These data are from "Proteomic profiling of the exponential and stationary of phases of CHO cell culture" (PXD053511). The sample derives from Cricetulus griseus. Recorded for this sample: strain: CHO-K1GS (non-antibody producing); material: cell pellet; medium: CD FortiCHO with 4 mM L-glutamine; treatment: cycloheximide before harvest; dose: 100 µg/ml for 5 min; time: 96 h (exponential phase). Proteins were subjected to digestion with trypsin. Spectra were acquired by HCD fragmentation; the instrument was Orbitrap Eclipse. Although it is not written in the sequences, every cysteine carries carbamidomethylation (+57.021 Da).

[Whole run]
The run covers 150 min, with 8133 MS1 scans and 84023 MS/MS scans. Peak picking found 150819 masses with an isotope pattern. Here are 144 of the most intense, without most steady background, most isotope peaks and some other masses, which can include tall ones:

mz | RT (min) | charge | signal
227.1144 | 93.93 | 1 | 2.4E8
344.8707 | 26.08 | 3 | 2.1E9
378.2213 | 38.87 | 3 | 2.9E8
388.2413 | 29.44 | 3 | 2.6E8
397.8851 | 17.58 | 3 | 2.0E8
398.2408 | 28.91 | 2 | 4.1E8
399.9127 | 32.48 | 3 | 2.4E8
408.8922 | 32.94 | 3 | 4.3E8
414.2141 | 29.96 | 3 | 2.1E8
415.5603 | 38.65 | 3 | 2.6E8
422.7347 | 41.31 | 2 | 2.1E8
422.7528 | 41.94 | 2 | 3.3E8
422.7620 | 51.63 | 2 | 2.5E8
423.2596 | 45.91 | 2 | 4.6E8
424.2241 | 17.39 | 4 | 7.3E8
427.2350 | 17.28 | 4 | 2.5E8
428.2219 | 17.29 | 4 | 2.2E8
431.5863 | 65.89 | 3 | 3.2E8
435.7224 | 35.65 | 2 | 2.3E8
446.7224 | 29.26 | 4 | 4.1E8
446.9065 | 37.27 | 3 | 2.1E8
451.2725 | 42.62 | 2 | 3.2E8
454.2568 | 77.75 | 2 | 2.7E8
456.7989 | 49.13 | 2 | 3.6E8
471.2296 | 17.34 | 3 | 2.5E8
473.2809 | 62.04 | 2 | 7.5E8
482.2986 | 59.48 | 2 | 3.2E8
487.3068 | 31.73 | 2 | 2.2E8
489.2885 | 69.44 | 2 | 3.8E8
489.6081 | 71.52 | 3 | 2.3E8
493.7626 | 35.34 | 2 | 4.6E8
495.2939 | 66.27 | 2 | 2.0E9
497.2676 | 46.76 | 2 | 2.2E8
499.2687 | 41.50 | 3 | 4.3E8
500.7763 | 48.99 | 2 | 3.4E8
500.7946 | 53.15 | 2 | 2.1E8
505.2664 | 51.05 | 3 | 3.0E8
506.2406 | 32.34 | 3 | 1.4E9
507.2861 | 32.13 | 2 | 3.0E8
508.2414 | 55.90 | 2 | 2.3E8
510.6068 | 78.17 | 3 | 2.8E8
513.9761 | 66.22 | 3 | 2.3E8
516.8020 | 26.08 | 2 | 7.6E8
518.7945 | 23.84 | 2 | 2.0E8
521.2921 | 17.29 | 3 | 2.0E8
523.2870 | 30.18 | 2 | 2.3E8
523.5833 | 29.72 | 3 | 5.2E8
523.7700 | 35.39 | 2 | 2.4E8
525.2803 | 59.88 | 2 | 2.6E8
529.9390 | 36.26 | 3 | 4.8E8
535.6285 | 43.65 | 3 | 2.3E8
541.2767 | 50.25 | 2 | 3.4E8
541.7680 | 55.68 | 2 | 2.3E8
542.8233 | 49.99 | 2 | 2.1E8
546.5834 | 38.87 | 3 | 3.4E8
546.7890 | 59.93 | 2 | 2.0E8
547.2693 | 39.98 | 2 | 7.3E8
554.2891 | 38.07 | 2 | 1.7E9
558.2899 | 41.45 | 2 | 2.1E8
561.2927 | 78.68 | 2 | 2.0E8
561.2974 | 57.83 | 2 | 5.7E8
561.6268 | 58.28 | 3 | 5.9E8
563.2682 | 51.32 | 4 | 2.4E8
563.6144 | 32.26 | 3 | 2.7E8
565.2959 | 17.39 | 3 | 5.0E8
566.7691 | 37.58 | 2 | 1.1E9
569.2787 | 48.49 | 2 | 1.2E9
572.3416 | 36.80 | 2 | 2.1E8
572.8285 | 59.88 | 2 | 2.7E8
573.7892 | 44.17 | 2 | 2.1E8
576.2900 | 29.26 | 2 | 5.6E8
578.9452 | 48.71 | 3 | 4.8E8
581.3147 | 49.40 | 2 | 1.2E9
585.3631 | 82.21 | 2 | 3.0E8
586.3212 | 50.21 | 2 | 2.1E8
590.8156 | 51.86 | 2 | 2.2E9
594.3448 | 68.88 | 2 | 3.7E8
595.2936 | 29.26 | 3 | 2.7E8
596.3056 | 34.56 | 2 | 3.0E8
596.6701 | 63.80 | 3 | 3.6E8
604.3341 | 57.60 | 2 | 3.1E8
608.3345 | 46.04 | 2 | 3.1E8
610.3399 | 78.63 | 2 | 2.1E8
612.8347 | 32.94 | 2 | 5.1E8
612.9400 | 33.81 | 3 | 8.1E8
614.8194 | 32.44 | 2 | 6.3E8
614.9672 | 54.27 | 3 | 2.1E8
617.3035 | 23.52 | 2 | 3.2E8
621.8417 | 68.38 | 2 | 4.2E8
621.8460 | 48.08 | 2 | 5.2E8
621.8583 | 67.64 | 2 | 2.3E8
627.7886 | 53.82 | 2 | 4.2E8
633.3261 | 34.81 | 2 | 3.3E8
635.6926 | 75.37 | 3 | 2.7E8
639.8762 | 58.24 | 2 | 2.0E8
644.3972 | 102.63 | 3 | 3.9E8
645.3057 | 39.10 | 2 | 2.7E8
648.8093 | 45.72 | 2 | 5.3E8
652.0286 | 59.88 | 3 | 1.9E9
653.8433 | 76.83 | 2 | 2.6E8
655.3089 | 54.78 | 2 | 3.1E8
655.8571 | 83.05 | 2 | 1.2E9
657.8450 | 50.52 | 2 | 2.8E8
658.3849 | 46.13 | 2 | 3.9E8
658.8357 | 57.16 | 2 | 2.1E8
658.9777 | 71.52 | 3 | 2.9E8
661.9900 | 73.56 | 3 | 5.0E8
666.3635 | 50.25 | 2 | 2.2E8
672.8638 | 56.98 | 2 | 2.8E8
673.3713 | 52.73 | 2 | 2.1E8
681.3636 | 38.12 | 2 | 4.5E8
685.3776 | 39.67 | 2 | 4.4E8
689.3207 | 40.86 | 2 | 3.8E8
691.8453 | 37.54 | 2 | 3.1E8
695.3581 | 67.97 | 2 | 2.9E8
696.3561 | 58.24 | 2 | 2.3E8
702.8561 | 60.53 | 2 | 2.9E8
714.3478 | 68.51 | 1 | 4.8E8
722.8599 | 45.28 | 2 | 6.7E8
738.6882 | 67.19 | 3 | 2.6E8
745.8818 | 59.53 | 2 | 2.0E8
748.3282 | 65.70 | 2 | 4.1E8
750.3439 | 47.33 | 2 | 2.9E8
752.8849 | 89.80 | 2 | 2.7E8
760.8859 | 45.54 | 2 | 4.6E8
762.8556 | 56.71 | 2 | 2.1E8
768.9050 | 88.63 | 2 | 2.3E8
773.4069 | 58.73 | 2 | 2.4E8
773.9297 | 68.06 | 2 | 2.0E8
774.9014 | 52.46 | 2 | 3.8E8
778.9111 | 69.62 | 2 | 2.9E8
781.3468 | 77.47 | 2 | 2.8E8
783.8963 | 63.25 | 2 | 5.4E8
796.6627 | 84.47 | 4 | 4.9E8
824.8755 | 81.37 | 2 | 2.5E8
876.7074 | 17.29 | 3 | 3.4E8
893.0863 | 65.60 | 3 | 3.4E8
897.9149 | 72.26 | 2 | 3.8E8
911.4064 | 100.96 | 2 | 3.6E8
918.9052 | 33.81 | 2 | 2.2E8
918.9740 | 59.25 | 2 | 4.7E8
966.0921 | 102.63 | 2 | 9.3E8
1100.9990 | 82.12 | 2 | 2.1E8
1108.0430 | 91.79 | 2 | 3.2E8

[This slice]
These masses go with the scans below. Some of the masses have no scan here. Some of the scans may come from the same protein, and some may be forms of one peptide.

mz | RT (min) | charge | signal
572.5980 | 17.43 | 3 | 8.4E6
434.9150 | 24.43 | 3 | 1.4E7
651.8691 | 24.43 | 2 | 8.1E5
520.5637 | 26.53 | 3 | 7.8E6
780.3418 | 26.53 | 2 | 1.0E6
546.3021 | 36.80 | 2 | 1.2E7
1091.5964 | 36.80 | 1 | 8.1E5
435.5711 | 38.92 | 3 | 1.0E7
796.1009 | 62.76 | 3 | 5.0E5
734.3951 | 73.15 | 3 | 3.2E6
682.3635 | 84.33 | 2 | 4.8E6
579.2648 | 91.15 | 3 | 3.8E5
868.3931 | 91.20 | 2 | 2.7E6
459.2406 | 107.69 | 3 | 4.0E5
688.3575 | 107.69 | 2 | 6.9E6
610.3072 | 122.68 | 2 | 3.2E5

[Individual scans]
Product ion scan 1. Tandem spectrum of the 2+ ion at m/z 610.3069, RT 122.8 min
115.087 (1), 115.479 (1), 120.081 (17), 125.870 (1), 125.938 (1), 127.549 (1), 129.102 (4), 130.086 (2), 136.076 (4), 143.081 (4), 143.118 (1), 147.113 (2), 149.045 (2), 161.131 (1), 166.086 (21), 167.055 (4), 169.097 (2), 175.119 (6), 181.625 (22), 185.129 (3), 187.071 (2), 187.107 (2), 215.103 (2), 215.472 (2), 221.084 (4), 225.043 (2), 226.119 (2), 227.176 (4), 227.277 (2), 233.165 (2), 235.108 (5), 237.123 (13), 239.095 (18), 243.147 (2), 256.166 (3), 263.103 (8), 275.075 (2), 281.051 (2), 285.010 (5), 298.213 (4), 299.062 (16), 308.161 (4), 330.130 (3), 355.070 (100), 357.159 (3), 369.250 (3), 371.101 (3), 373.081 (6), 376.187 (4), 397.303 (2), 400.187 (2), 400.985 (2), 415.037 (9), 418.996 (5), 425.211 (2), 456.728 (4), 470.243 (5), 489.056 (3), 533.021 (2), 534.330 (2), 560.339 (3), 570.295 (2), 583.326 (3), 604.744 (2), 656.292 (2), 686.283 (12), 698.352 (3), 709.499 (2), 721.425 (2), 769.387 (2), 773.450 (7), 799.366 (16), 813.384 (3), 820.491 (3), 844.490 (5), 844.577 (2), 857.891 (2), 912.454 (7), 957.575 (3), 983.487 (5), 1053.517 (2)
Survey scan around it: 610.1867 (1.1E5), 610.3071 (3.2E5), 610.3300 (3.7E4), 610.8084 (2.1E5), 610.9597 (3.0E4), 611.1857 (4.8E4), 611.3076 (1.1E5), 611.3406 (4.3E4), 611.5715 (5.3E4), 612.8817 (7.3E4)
Sequence: VDDPAGMLLAAF
Match probability: 0.99
Other possibilities: none
From: Tapasin (I79_019241, G3I6W3)
Ions assigned: 120.081 immonium F, 166.086 y1, 187.107 a2, 215.103 b2, 226.119 int PAG, 237.123 y2, 256.166 int LAA, 298.213 int LLA, 308.161 y3, 330.130 b3, 357.159 int PAGM, 369.250 int LLAA, 470.243 int PAGML, 534.330 y5, 583.326 int PAGMLL, 686.283 b7, 799.366 b8, 912.454 b9, 983.487 b10

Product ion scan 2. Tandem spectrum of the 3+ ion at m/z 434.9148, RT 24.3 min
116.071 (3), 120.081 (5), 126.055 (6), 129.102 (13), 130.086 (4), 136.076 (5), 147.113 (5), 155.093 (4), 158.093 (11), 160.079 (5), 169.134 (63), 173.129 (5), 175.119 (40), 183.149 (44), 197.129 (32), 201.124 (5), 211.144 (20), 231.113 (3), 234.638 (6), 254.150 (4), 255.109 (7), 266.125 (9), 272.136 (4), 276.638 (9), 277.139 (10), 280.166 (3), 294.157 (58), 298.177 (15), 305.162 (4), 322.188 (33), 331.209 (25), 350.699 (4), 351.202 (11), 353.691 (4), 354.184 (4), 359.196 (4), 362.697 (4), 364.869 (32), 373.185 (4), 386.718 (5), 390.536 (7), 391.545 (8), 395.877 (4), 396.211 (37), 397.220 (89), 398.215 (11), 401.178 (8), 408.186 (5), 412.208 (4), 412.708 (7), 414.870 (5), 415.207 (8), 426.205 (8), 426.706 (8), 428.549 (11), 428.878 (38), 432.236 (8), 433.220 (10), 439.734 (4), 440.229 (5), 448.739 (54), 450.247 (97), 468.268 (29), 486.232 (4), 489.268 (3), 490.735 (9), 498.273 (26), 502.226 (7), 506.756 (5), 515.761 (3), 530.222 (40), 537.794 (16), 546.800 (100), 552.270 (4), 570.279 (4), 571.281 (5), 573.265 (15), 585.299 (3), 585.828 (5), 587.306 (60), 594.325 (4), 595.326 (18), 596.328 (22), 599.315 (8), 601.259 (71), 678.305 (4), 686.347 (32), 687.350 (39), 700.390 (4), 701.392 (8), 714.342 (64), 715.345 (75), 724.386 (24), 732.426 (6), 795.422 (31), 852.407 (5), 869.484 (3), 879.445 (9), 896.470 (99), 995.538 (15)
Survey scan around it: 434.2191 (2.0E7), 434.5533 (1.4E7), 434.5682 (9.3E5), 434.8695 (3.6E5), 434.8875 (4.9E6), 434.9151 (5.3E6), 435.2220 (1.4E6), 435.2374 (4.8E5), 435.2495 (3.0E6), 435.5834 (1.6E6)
Sequence: LPPVTAQQHGVR
Match probability: 0.99
Other possibilities: none
From: Tapasin (I79_019241, G3I6W3)
Ions assigned: 158.093 y1-NH3, 175.119 y1, 183.149 a2, 211.144 b2, 234.638 y4²⁺, 280.166 int PVT-H2O, 294.157 int HGV, 298.177 int PVT, 331.209 y3, 354.184 y6-NH3²⁺, 362.697 y6²⁺, 364.869 y10³⁺, 397.220 y11³⁺, 398.215 y7²⁺, 439.734 y8-H2O²⁺, 440.229 y8-NH3²⁺, 448.739 y8²⁺, 468.268 y4, 489.268 y9-H2O²⁺, 498.273 y9²⁺, 537.794 y10-H2O²⁺, 546.800 y10²⁺, 594.325 int PPVTAQ, 595.326 y11²⁺, 596.328 y5, 724.386 y6, 795.422 y7, 879.445 y8-NH3, 896.470 y8, 995.538 y9

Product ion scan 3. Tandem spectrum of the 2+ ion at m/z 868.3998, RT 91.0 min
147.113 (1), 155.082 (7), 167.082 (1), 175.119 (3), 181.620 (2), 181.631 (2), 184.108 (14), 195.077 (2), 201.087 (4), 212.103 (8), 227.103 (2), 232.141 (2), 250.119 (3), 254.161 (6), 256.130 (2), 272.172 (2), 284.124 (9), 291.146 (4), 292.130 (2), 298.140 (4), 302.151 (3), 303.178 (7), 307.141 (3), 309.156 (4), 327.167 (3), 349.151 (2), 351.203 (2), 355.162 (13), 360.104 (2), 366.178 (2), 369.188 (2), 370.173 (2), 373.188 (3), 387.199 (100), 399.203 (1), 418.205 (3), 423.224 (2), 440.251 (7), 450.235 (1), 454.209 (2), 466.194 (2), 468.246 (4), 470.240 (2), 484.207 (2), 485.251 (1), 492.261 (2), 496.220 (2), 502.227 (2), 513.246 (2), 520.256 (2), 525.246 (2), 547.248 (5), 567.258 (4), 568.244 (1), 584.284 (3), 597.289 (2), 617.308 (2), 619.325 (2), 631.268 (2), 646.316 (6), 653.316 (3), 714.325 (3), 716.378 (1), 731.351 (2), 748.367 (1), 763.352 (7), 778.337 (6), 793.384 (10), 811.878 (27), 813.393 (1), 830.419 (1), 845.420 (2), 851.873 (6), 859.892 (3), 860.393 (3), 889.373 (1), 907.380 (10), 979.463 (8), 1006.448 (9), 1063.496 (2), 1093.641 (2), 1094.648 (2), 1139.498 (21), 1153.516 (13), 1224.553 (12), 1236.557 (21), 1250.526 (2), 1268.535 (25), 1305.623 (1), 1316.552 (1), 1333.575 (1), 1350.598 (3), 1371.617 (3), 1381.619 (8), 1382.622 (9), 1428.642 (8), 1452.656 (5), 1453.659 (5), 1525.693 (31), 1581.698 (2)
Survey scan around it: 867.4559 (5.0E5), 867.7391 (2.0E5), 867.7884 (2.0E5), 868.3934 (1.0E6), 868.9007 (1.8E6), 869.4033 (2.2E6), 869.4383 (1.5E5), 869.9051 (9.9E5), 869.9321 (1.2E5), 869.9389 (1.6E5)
Sequence: GPEAIECWFVEDAGR
Match probability: 0.90
Other possibilities: none
From: Tapasin (I79_019241, G3I6W3)
Ions assigned: 155.082 b2, 175.119 y1, 232.141 y2, 256.130 a3, 284.124 b3, 298.140 int PEA, 303.178 y3, 327.167 a4, 355.162 b4, 418.205 y4, 440.251 a5, 450.235 b5-H2O, 468.246 b5, 547.248 y5, 597.289 b6, 646.316 y6, 793.384 y7, 979.463 y8, 1139.498 y9, 1250.526 y10-H2O, 1268.535 y10, 1381.619 y11, 1382.622 y11 iso1, 1452.656 y12, 1453.659 y12 iso1, 1581.698 y13

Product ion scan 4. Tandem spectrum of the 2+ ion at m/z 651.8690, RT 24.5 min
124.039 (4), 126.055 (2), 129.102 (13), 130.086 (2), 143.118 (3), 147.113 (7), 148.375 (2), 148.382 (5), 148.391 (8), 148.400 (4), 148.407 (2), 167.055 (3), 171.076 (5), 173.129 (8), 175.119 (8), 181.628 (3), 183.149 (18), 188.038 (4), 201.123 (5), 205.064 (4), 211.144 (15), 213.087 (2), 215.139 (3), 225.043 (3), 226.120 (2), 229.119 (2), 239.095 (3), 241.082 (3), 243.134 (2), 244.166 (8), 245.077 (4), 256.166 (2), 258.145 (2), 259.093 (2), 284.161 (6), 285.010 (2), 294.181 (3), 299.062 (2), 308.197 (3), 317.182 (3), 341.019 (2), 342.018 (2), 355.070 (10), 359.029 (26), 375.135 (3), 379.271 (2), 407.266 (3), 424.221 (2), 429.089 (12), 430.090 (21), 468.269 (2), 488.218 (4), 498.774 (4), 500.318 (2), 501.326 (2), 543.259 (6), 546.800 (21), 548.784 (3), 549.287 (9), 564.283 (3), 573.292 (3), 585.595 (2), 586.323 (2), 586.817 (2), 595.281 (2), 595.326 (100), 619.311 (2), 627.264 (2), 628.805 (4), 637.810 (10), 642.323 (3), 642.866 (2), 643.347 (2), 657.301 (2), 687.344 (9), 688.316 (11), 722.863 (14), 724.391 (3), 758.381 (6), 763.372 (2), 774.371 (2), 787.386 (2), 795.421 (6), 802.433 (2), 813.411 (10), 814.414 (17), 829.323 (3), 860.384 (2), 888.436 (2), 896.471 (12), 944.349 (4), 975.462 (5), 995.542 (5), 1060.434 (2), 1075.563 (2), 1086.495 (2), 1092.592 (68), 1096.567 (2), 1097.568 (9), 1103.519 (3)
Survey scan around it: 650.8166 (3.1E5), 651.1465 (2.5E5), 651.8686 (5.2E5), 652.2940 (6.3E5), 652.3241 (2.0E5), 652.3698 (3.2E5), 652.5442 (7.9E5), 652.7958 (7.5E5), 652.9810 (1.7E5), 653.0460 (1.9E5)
Same neutral mass as scan 2, at another charge and at about the same time. The peaks in common include that scan's y1, y4, y6, y7, y8, y9, y10²⁺ and y11²⁺.
Sequence: LPPVTAQQHGVR
Match probability: 0.99
Other possibilities: none
From: Tapasin (I79_019241, G3I6W3)
Ions assigned: 173.129 int VT-CO, 175.119 y1, 183.149 a2, 201.123 int VT, 211.144 b2, 294.181 int PPV, 308.197 b3, 379.271 a4, 407.266 b4, 468.269 y4, 546.800 y10²⁺, 586.323 y11-H2O²⁺, 586.817 y11-NH3²⁺, 595.326 y11²⁺, 642.866 precursor-H2O²⁺, 724.391 y6, 795.421 y7, 896.471 y8, 995.542 y9, 1075.563 y10-NH3, 1092.592 y10

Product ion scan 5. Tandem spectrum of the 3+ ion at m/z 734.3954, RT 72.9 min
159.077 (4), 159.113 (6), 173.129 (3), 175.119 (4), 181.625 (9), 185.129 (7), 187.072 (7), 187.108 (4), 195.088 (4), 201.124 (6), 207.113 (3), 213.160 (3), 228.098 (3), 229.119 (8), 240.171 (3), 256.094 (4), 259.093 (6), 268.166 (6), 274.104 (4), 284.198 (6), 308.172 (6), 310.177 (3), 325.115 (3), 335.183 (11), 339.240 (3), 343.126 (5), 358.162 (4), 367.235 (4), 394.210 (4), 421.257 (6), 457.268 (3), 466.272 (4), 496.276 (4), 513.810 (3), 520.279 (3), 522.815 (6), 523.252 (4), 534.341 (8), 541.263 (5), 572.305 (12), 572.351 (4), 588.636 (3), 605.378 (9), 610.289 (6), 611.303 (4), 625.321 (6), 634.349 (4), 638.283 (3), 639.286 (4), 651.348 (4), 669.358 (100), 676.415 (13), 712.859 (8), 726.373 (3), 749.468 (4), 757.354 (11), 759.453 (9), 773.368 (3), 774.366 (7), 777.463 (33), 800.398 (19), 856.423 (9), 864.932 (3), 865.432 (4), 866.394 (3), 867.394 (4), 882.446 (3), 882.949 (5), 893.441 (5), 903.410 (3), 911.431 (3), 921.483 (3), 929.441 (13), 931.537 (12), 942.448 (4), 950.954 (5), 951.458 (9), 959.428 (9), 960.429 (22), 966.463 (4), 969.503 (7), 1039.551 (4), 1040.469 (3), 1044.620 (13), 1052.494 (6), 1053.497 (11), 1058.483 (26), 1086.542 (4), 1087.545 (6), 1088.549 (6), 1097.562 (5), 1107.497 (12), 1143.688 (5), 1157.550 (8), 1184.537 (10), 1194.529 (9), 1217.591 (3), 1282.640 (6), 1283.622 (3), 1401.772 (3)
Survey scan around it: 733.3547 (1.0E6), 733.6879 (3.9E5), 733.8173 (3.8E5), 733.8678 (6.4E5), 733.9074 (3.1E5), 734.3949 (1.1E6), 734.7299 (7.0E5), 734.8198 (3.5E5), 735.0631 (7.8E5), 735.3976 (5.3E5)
Sequence: GHLLLAATPGLVEEMPPAQEK
Match probability: 0.99
Other possibilities: none
From: Tapasin (I79_019241, G3I6W3)
Ions assigned: 185.129 int LA, 195.088 b2, 201.124 int VE-CO, 213.160 int LV, 229.119 int VE, 259.093 int EE, 268.166 int PGL, 308.172 b3, 335.183 y6²⁺, 358.162 int VEE, 367.235 int PGLV, 394.210 int PPAQ, 421.257 b4, 457.268 b10-H2O²⁺, 466.272 b10²⁺, 496.276 int PGLVE, 513.810 b11-H2O²⁺, 522.815 b11²⁺, 523.252 int PPAQE, 534.341 b5, 572.305 y5, 572.351 b12²⁺, 605.378 b6, 625.321 int PGLVEE, 651.348 y6-H2O, 669.358 y6, 676.415 b7, 712.859 y13²⁺, 749.468 a8, 759.453 b8-H2O, 777.463 b8, 800.398 y7, 882.446 y17-NH3²⁺, 882.949 y17-NH3²⁺ iso1, 911.431 y8-H2O, 929.441 y8, 931.537 b10, 1040.469 y9-H2O, 1044.620 b11, 1058.483 y9, 1143.688 b12, 1157.550 y10, 1401.772 b14

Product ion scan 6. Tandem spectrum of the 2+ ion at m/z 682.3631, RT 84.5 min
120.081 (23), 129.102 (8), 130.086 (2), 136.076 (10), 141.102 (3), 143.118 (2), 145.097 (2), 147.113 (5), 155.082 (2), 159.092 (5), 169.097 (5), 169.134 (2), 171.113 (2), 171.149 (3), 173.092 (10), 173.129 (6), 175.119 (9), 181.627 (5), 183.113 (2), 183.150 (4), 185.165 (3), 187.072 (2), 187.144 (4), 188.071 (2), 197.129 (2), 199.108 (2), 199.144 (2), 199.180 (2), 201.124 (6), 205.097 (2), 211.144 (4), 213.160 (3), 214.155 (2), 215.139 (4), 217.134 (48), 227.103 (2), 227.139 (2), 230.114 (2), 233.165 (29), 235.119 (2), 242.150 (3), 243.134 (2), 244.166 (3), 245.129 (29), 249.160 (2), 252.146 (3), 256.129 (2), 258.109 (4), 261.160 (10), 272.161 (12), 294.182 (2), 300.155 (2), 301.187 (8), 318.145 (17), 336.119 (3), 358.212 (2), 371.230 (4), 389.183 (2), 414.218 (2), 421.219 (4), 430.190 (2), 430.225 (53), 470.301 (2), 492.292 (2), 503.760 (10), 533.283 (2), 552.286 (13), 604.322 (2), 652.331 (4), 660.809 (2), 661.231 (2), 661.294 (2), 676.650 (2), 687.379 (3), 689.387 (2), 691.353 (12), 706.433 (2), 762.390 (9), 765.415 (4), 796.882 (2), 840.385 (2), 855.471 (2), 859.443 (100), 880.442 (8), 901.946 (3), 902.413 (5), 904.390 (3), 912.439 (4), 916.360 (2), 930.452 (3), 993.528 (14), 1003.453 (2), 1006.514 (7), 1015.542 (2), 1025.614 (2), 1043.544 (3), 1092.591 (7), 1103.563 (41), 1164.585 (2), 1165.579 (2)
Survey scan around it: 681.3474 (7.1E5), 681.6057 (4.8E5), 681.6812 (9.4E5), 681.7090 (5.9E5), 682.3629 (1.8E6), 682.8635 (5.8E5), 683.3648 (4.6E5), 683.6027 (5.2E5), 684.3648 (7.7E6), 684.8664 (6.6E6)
Sequence: FIPFPASATWAR
Match probability: 0.99
Other possibilities: none
From: Tapasin (I79_019241, G3I6W3)
Ions assigned: 120.081 immonium F, 141.102 int PA-CO, 145.097 int AT-CO, 155.082 int AT-H2O, 159.092 immonium W, 169.097 int PA, 173.092 int AT, 175.119 y1, 183.150 int IP-CO, 211.144 int IP, 217.134 int PF-CO, 230.114 int ASA, 233.165 a2, 245.129 int PF, 256.129 int PAS, 261.160 b2, 358.212 b3, 421.219 y8-H2O²⁺, 430.225 y8²⁺, 503.760 y9²⁺, 533.283 y4, 552.286 y10²⁺, 604.322 y5, 691.353 y6, 762.390 y7, 859.443 y8, 1006.514 y9, 1103.563 y10
Likely co-fragmented peptide: RLEDLSESIVNDFAYM[Oxidation]K (3+), giving 147.113 y1, 904.390 y7, 930.452 b8, 1003.453 y8, 1043.544 b9

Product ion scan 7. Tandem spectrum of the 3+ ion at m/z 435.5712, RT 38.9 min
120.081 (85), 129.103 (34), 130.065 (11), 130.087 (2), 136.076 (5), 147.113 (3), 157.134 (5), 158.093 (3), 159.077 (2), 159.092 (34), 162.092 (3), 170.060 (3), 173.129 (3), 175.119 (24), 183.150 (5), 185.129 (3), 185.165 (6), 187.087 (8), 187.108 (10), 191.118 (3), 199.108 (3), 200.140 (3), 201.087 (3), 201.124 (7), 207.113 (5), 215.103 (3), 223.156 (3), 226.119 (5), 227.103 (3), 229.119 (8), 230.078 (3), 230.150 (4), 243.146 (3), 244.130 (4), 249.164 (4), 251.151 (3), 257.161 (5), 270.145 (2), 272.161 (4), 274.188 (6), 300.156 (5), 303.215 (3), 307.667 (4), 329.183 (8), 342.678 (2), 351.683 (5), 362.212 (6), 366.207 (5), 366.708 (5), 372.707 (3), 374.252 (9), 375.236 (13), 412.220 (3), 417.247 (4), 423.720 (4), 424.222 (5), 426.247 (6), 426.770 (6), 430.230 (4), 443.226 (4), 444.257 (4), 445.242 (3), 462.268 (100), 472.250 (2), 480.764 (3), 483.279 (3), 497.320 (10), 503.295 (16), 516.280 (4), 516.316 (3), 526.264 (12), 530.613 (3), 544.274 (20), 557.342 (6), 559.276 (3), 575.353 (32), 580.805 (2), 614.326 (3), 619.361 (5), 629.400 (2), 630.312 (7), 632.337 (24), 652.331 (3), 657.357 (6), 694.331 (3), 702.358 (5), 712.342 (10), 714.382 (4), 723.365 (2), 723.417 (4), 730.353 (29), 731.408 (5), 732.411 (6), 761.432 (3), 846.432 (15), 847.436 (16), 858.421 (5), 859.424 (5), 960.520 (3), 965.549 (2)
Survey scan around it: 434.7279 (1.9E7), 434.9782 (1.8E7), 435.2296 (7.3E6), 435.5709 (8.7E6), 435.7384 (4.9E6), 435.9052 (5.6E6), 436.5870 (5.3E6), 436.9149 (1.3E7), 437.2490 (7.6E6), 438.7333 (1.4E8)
Sequence: KAEGGTWLSTVR
Match probability: 0.99
Other possibilities: none
From: Tapasin (I79_019241, G3I6W3)
Ions assigned: 158.093 y1-NH3, 159.092 immonium W, 175.119 y1, 200.140 b2, 257.161 y2-NH3, 274.188 y2, 329.183 b3, 372.707 y6-NH3²⁺, 375.236 y3, 443.226 b5, 444.257 y4-H2O, 445.242 y4-NH3, 462.268 y4, 516.280 a6, 526.264 b6-H2O, 544.274 b6, 557.342 y5-H2O, 575.353 y5, 702.358 a7, 712.342 b7-H2O, 730.353 b7, 761.432 y6
Likely co-fragmented peptide: FSDKVEAIDVEEAKR (4+), giving 303.215 y2, 374.252 y3, 503.295 y4, 632.337 y5, 731.408 y6, 846.432 y7

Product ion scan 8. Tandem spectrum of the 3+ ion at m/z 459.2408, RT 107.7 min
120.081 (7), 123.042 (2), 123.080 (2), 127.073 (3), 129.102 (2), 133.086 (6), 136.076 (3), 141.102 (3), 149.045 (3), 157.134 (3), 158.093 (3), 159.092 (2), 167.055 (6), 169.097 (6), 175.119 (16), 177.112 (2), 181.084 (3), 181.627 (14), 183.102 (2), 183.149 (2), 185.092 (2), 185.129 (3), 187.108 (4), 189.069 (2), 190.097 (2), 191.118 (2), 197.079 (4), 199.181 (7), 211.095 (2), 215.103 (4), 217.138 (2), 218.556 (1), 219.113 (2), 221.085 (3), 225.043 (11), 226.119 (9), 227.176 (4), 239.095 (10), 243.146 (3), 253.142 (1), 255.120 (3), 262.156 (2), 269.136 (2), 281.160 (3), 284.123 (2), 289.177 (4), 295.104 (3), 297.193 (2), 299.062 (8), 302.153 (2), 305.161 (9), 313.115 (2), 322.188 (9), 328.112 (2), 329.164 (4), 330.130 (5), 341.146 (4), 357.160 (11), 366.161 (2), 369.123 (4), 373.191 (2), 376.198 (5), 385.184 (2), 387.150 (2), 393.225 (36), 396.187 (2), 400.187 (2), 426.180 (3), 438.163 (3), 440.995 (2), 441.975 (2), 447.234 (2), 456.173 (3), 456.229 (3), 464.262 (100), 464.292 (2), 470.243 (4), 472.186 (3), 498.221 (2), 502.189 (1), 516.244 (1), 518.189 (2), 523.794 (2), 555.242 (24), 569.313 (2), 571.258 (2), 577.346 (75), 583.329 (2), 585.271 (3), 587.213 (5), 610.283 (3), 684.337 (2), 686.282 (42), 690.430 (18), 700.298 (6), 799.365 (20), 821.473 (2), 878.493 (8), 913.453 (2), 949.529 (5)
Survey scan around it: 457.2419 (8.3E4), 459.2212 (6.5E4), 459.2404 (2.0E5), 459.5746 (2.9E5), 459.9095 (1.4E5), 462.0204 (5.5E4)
Compared with scan 1, this peptide measures about 156.10 Da heavier. Shared peaks include that scan's b2, b3, b7 and b8. Moved by the same mass: scan 1's y1 to 322.188 (y2 here), y2 to 393.225 (y3 here), y3 to 464.262 (y4 here), y5 to 690.430 (y6 here).
Sequence: VDDPAGMLLAAFR
Match probability: 0.99
Other possibilities: none
From: Tapasin (I79_019241, G3I6W3)
Ions assigned: 120.081 immonium F, 141.102 int PA-CO, 157.134 int LA-CO, 158.093 y1-NH3, 169.097 int PA, 175.119 y1, 185.129 int LA, 187.108 a2, 189.069 int GM, 191.118 int AF-CO, 199.181 int LL-CO, 215.103 b2, 219.113 int AF, 226.119 int PAG, 227.176 int LL, 284.123 int DPA, 289.177 y5²⁺, 302.153 int GML, 305.161 y2-NH3, 322.188 y2, 328.112 int DDP, 330.130 b3, 341.146 int DPAG, 357.160 int PAGM, 373.191 int AGML, 376.198 y3-NH3, 393.225 y3, 447.234 y4-NH3, 464.262 y4, 470.243 int PAGML, 498.221 b5, 523.794 y10²⁺, 555.242 b6, 577.346 y5, 583.329 int PAGMLL, 686.282 b7, 690.430 y6, 799.365 b8, 821.473 y7, 878.493 y8, 949.529 y9

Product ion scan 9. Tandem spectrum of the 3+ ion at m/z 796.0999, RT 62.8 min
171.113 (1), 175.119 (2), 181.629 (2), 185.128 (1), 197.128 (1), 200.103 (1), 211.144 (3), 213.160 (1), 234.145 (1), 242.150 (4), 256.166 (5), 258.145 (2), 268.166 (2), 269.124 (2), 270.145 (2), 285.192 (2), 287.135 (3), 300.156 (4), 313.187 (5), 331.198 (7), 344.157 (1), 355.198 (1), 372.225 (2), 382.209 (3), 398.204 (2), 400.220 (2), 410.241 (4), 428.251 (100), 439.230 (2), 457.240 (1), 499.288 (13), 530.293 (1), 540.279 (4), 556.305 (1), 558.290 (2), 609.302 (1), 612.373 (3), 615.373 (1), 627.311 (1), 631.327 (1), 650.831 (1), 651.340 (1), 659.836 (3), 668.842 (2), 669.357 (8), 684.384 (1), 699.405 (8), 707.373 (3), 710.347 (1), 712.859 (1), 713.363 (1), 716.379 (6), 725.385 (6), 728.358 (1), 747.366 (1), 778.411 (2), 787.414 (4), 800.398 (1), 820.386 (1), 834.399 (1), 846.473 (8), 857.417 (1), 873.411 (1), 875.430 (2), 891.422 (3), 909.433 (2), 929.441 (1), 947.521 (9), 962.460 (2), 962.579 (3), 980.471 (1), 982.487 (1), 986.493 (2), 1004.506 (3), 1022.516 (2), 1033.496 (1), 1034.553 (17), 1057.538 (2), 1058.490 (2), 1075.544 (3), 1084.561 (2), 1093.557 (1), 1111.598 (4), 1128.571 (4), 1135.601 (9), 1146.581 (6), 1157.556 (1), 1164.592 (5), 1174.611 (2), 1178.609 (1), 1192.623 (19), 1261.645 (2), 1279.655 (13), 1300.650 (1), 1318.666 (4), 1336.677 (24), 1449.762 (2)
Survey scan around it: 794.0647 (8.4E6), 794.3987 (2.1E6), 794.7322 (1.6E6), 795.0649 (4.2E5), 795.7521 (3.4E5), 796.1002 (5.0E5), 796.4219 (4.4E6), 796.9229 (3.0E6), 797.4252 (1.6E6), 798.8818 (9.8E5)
Compared with scan 5, this peptide measures about 185.11 Da heavier. The peaks in common include that scan's y6, y7, y8, y9, y10 and y13²⁺. Shifted by that mass, divided by the ion's charge: scan 5's b8 to 962.579 (b10 here), b11²⁺ to 615.373 (b13²⁺ here).
Sequence: GKGHLLLAATPGLVEEMPPAQEK
Match probability: 0.90
Other possibilities: none
From: Tapasin (I79_019241, G3I6W3)
Ions assigned: 258.145 y2-H2O, 457.240 y4-H2O, 615.373 b13²⁺, 627.311 y11-NH3²⁺, 651.340 y6-H2O, 669.357 y6, 712.859 y13²⁺, 713.363 y13²⁺ iso1, 800.398 y7, 929.441 y8, 962.579 b10, 1058.490 y9, 1157.556 y10
Likely co-fragmented peptide: AALGSGTSTFSLAPPSK (2+), giving 234.145 y2, 256.166 b3, 313.187 b4, 331.198 y3, 400.220 b5, 428.251 y4, 499.288 y5, 558.290 b7, 612.373 y6, 699.405 y7, 846.473 y8, 947.521 y9, 980.471 b11, 1034.553 y10, 1093.557 b12, 1135.601 y11, 1164.592 b13, 1192.623 y12, 1261.645 b14, 1279.655 y13, 1336.677 y14, 1449.762 y15

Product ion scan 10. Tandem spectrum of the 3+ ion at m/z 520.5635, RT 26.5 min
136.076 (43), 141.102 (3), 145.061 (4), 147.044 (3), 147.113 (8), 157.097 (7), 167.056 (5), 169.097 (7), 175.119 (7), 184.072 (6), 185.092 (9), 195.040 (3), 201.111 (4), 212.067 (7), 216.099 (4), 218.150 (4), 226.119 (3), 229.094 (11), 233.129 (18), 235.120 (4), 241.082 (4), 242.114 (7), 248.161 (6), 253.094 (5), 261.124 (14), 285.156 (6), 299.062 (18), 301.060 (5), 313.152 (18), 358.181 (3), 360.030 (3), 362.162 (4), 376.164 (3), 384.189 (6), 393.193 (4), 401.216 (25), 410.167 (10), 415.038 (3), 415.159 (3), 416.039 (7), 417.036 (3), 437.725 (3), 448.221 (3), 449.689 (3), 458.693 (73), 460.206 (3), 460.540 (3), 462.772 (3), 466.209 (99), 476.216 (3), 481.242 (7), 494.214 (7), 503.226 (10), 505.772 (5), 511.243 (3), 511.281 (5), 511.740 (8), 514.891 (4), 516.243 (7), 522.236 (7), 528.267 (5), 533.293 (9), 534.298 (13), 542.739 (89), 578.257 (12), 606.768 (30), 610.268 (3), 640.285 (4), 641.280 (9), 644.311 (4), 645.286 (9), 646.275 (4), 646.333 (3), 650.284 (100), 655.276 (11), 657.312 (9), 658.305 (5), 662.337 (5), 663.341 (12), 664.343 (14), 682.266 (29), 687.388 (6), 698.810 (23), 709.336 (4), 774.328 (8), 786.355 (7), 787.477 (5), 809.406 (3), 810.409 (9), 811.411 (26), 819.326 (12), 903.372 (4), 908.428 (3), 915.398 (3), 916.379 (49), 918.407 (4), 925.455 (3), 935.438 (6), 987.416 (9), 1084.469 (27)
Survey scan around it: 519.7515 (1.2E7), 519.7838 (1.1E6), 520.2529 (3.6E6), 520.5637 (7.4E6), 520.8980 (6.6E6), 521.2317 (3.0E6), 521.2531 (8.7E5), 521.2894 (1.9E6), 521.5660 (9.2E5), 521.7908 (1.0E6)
Sequence: YPSGAPAPHCEMSR
Match probability: 0.99
Other possibilities: none
From: Tapasin (I79_019241, G3I6W3)
Ions assigned: 136.076 immonium Y, 141.102 int AP-CO, 145.061 int SG, 157.097 int PS-CO, 169.097 int AP, 175.119 y1, 185.092 int PS, 216.099 int SGA, 226.119 int GAP, 233.129 a2, 235.120 int PH, 242.114 int PSG, 261.124 b2, 313.152 int PSGA, 376.164 y3-NH3, 393.193 y3, 410.167 y6²⁺, 448.221 a5, 449.689 y7-H2O²⁺, 458.693 y7²⁺, 466.209 y13³⁺, 476.216 b5, 481.242 int PSGAPA, 494.214 y8²⁺, 514.891 precursor-NH3³⁺, 522.236 y4, 542.739 y9²⁺, 578.257 y10²⁺, 606.768 y11²⁺, 641.280 y12-H2O²⁺, 644.311 b7, 650.284 y12²⁺, 682.266 y5, 698.810 y13²⁺, 819.326 y6, 916.379 y7, 987.416 y8, 1084.469 y9

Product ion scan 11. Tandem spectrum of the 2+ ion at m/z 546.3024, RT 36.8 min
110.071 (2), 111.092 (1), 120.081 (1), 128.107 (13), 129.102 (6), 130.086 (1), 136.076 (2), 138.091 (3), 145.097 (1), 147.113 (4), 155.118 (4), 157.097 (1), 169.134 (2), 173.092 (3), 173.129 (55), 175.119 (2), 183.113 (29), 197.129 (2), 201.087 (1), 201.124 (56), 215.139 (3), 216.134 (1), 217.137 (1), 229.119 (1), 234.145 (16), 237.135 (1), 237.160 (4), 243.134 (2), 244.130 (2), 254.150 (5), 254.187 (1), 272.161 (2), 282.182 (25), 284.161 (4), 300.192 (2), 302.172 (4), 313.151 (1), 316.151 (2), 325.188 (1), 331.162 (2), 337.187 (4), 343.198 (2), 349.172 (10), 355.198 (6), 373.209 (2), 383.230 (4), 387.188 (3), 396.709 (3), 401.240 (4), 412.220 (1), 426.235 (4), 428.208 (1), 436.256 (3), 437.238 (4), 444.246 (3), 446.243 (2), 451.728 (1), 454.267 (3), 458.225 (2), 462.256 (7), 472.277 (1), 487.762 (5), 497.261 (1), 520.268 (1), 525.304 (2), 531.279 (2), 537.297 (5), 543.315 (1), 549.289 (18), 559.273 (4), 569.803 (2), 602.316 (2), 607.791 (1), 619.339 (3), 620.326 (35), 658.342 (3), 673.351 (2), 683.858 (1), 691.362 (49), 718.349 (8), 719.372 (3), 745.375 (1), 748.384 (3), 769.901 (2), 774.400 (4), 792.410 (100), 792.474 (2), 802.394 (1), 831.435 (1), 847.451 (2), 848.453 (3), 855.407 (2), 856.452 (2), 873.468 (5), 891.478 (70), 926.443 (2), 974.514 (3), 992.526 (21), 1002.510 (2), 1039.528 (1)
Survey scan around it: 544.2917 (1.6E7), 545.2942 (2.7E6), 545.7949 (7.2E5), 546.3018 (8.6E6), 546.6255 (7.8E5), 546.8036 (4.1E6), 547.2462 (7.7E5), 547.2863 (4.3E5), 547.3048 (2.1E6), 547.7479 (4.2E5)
Sequence: VTVTAASLDSK
Match probability: 0.99
Other possibilities: none
From: Tapasin (I79_019241, G3I6W3)
Ions assigned: 129.102 y1-H2O, 130.086 y1-NH3, 145.097 int TA-CO, 147.113 y1, 173.092 int TA, 173.129 a2, 183.113 b2-H2O, 201.124 b2, 216.134 y2-H2O, 229.119 int LD, 234.145 y2, 244.130 int TAA, 254.150 int VTA-H2O, 272.161 int VTA, 282.182 b3-H2O, 284.161 int TVT-H2O, 300.192 b3, 302.172 int TVT, 316.151 int SLD, 331.162 y3-H2O, 343.198 int VTAA, 349.172 y3, 373.209 int TVTA, 383.230 b4-H2O, 387.188 int ASLD, 396.709 y8²⁺, 401.240 b4, 437.238 y9-H2O²⁺, 444.246 y4-H2O, 446.243 y9²⁺, 454.267 b5-H2O, 462.256 y4, 472.277 b5, 487.762 y10-H2O²⁺, 525.304 b6-H2O, 531.279 y5-H2O, 537.297 precursor-H2O²⁺, 543.315 b6, 549.289 y5, 602.316 y6-H2O, 620.326 y6, 673.351 y7-H2O, 691.362 y7, 774.400 y8-H2O, 792.410 y8, 873.468 y9-H2O, 891.478 y9, 974.514 y10-H2O, 992.526 y10

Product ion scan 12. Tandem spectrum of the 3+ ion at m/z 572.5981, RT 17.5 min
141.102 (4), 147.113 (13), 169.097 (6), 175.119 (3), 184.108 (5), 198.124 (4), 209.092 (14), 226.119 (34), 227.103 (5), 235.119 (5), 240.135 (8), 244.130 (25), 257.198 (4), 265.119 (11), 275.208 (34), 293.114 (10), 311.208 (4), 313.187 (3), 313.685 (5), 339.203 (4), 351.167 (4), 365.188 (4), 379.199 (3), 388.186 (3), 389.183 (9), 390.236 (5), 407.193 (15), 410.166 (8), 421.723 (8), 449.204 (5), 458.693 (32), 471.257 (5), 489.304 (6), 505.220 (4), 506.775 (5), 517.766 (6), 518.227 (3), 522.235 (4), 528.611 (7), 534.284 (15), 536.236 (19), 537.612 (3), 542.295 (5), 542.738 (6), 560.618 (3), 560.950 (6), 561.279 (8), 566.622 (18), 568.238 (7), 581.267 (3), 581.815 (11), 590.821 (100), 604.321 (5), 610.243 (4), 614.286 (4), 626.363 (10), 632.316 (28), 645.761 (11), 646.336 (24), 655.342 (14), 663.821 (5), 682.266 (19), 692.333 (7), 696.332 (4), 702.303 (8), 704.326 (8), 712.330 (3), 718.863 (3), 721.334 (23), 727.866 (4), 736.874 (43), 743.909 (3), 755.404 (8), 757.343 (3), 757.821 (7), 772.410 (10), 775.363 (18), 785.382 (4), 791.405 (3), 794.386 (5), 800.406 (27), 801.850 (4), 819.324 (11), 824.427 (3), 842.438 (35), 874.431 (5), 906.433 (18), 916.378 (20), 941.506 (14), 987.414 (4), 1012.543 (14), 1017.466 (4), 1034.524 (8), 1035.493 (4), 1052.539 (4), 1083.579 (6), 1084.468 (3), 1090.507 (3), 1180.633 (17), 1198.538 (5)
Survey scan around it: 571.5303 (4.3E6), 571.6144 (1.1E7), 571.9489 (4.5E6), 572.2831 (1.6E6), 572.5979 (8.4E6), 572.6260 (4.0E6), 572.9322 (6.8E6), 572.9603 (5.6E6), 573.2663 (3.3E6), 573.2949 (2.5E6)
Relative to scan 10, this peptide measures about 156.10 Da heavier. Recurring here: that scan's y5, y6, y6²⁺, y7, y7²⁺, y8, y9 and y9²⁺. Shifted by that mass: scan 10's b5 to 632.316 (b6 here), b7 to 800.406 (b8 here).
Sequence: RYPSGAPAPHCEMSR
Match probability: 0.99
Other possibilities: none
From: Tapasin (I79_019241, G3I6W3)
Ions assigned: 175.119 y1, 365.188 b7²⁺, 410.166 y6²⁺, 458.693 y7²⁺, 517.766 b10²⁺, 522.235 y4, 542.738 y9²⁺, 561.279 b5, 604.321 a6, 632.316 b6, 682.266 y5, 772.410 a8, 800.406 b8, 819.324 y6, 916.378 y7, 987.414 y8, 1034.524 b10, 1084.468 y9
Likely co-fragmented peptide: DKYEPAAVSEHVDKK (3+), giving 147.113 y1, 244.130 b2, 275.208 y2, 390.236 y3, 407.193 b3, 489.304 y4, 536.236 b4, 626.363 y5, 704.326 b6, 755.404 y6, 775.363 b7, 842.438 y7, 874.431 b8, 941.506 y8, 1012.543 y9, 1083.579 y10, 1090.507 b10, 1180.633 y11

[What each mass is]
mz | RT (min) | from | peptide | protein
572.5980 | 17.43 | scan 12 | RYPSGAPAPHCEMSR | Tapasin (G3I6W3)
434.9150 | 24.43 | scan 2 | LPPVTAQQHGVR | Tapasin (G3I6W3)
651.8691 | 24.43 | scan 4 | LPPVTAQQHGVR | Tapasin (G3I6W3)
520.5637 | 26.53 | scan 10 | YPSGAPAPHCEMSR | Tapasin (G3I6W3)
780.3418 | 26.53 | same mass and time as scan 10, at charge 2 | YPSGAPAPHCEMSR | Tapasin (G3I6W3)
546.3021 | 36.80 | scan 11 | VTVTAASLDSK | Tapasin (G3I6W3)
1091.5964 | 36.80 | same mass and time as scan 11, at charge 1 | VTVTAASLDSK | Tapasin (G3I6W3)
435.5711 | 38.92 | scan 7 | KAEGGTWLSTVR | Tapasin (G3I6W3)
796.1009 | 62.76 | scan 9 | GKGHLLLAATPGLVEEMPPAQEK | Tapasin (G3I6W3)
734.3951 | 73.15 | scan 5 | GHLLLAATPGLVEEMPPAQEK | Tapasin (G3I6W3)
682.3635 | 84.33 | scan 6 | FIPFPASATWAR | Tapasin (G3I6W3)
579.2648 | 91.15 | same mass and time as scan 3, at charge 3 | GPEAIECWFVEDAGR | Tapasin (G3I6W3)
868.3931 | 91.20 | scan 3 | GPEAIECWFVEDAGR | Tapasin (G3I6W3)
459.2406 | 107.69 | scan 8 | VDDPAGMLLAAFR | Tapasin (G3I6W3)
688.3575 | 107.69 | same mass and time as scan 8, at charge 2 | VDDPAGMLLAAFR | Tapasin (G3I6W3)
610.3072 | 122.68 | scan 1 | VDDPAGMLLAAF | Tapasin (G3I6W3)

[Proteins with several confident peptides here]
- Scans 1, 2, 3, 4, 5, 6, 7, 8, 9, 10, 11 and 12: 11 peptides of Tapasin (I79_019241, G3I6W3). These scans cover residues 21-35, 68-107, 212-234, 342-353, 368-379 and 470-480 of its 483 residues.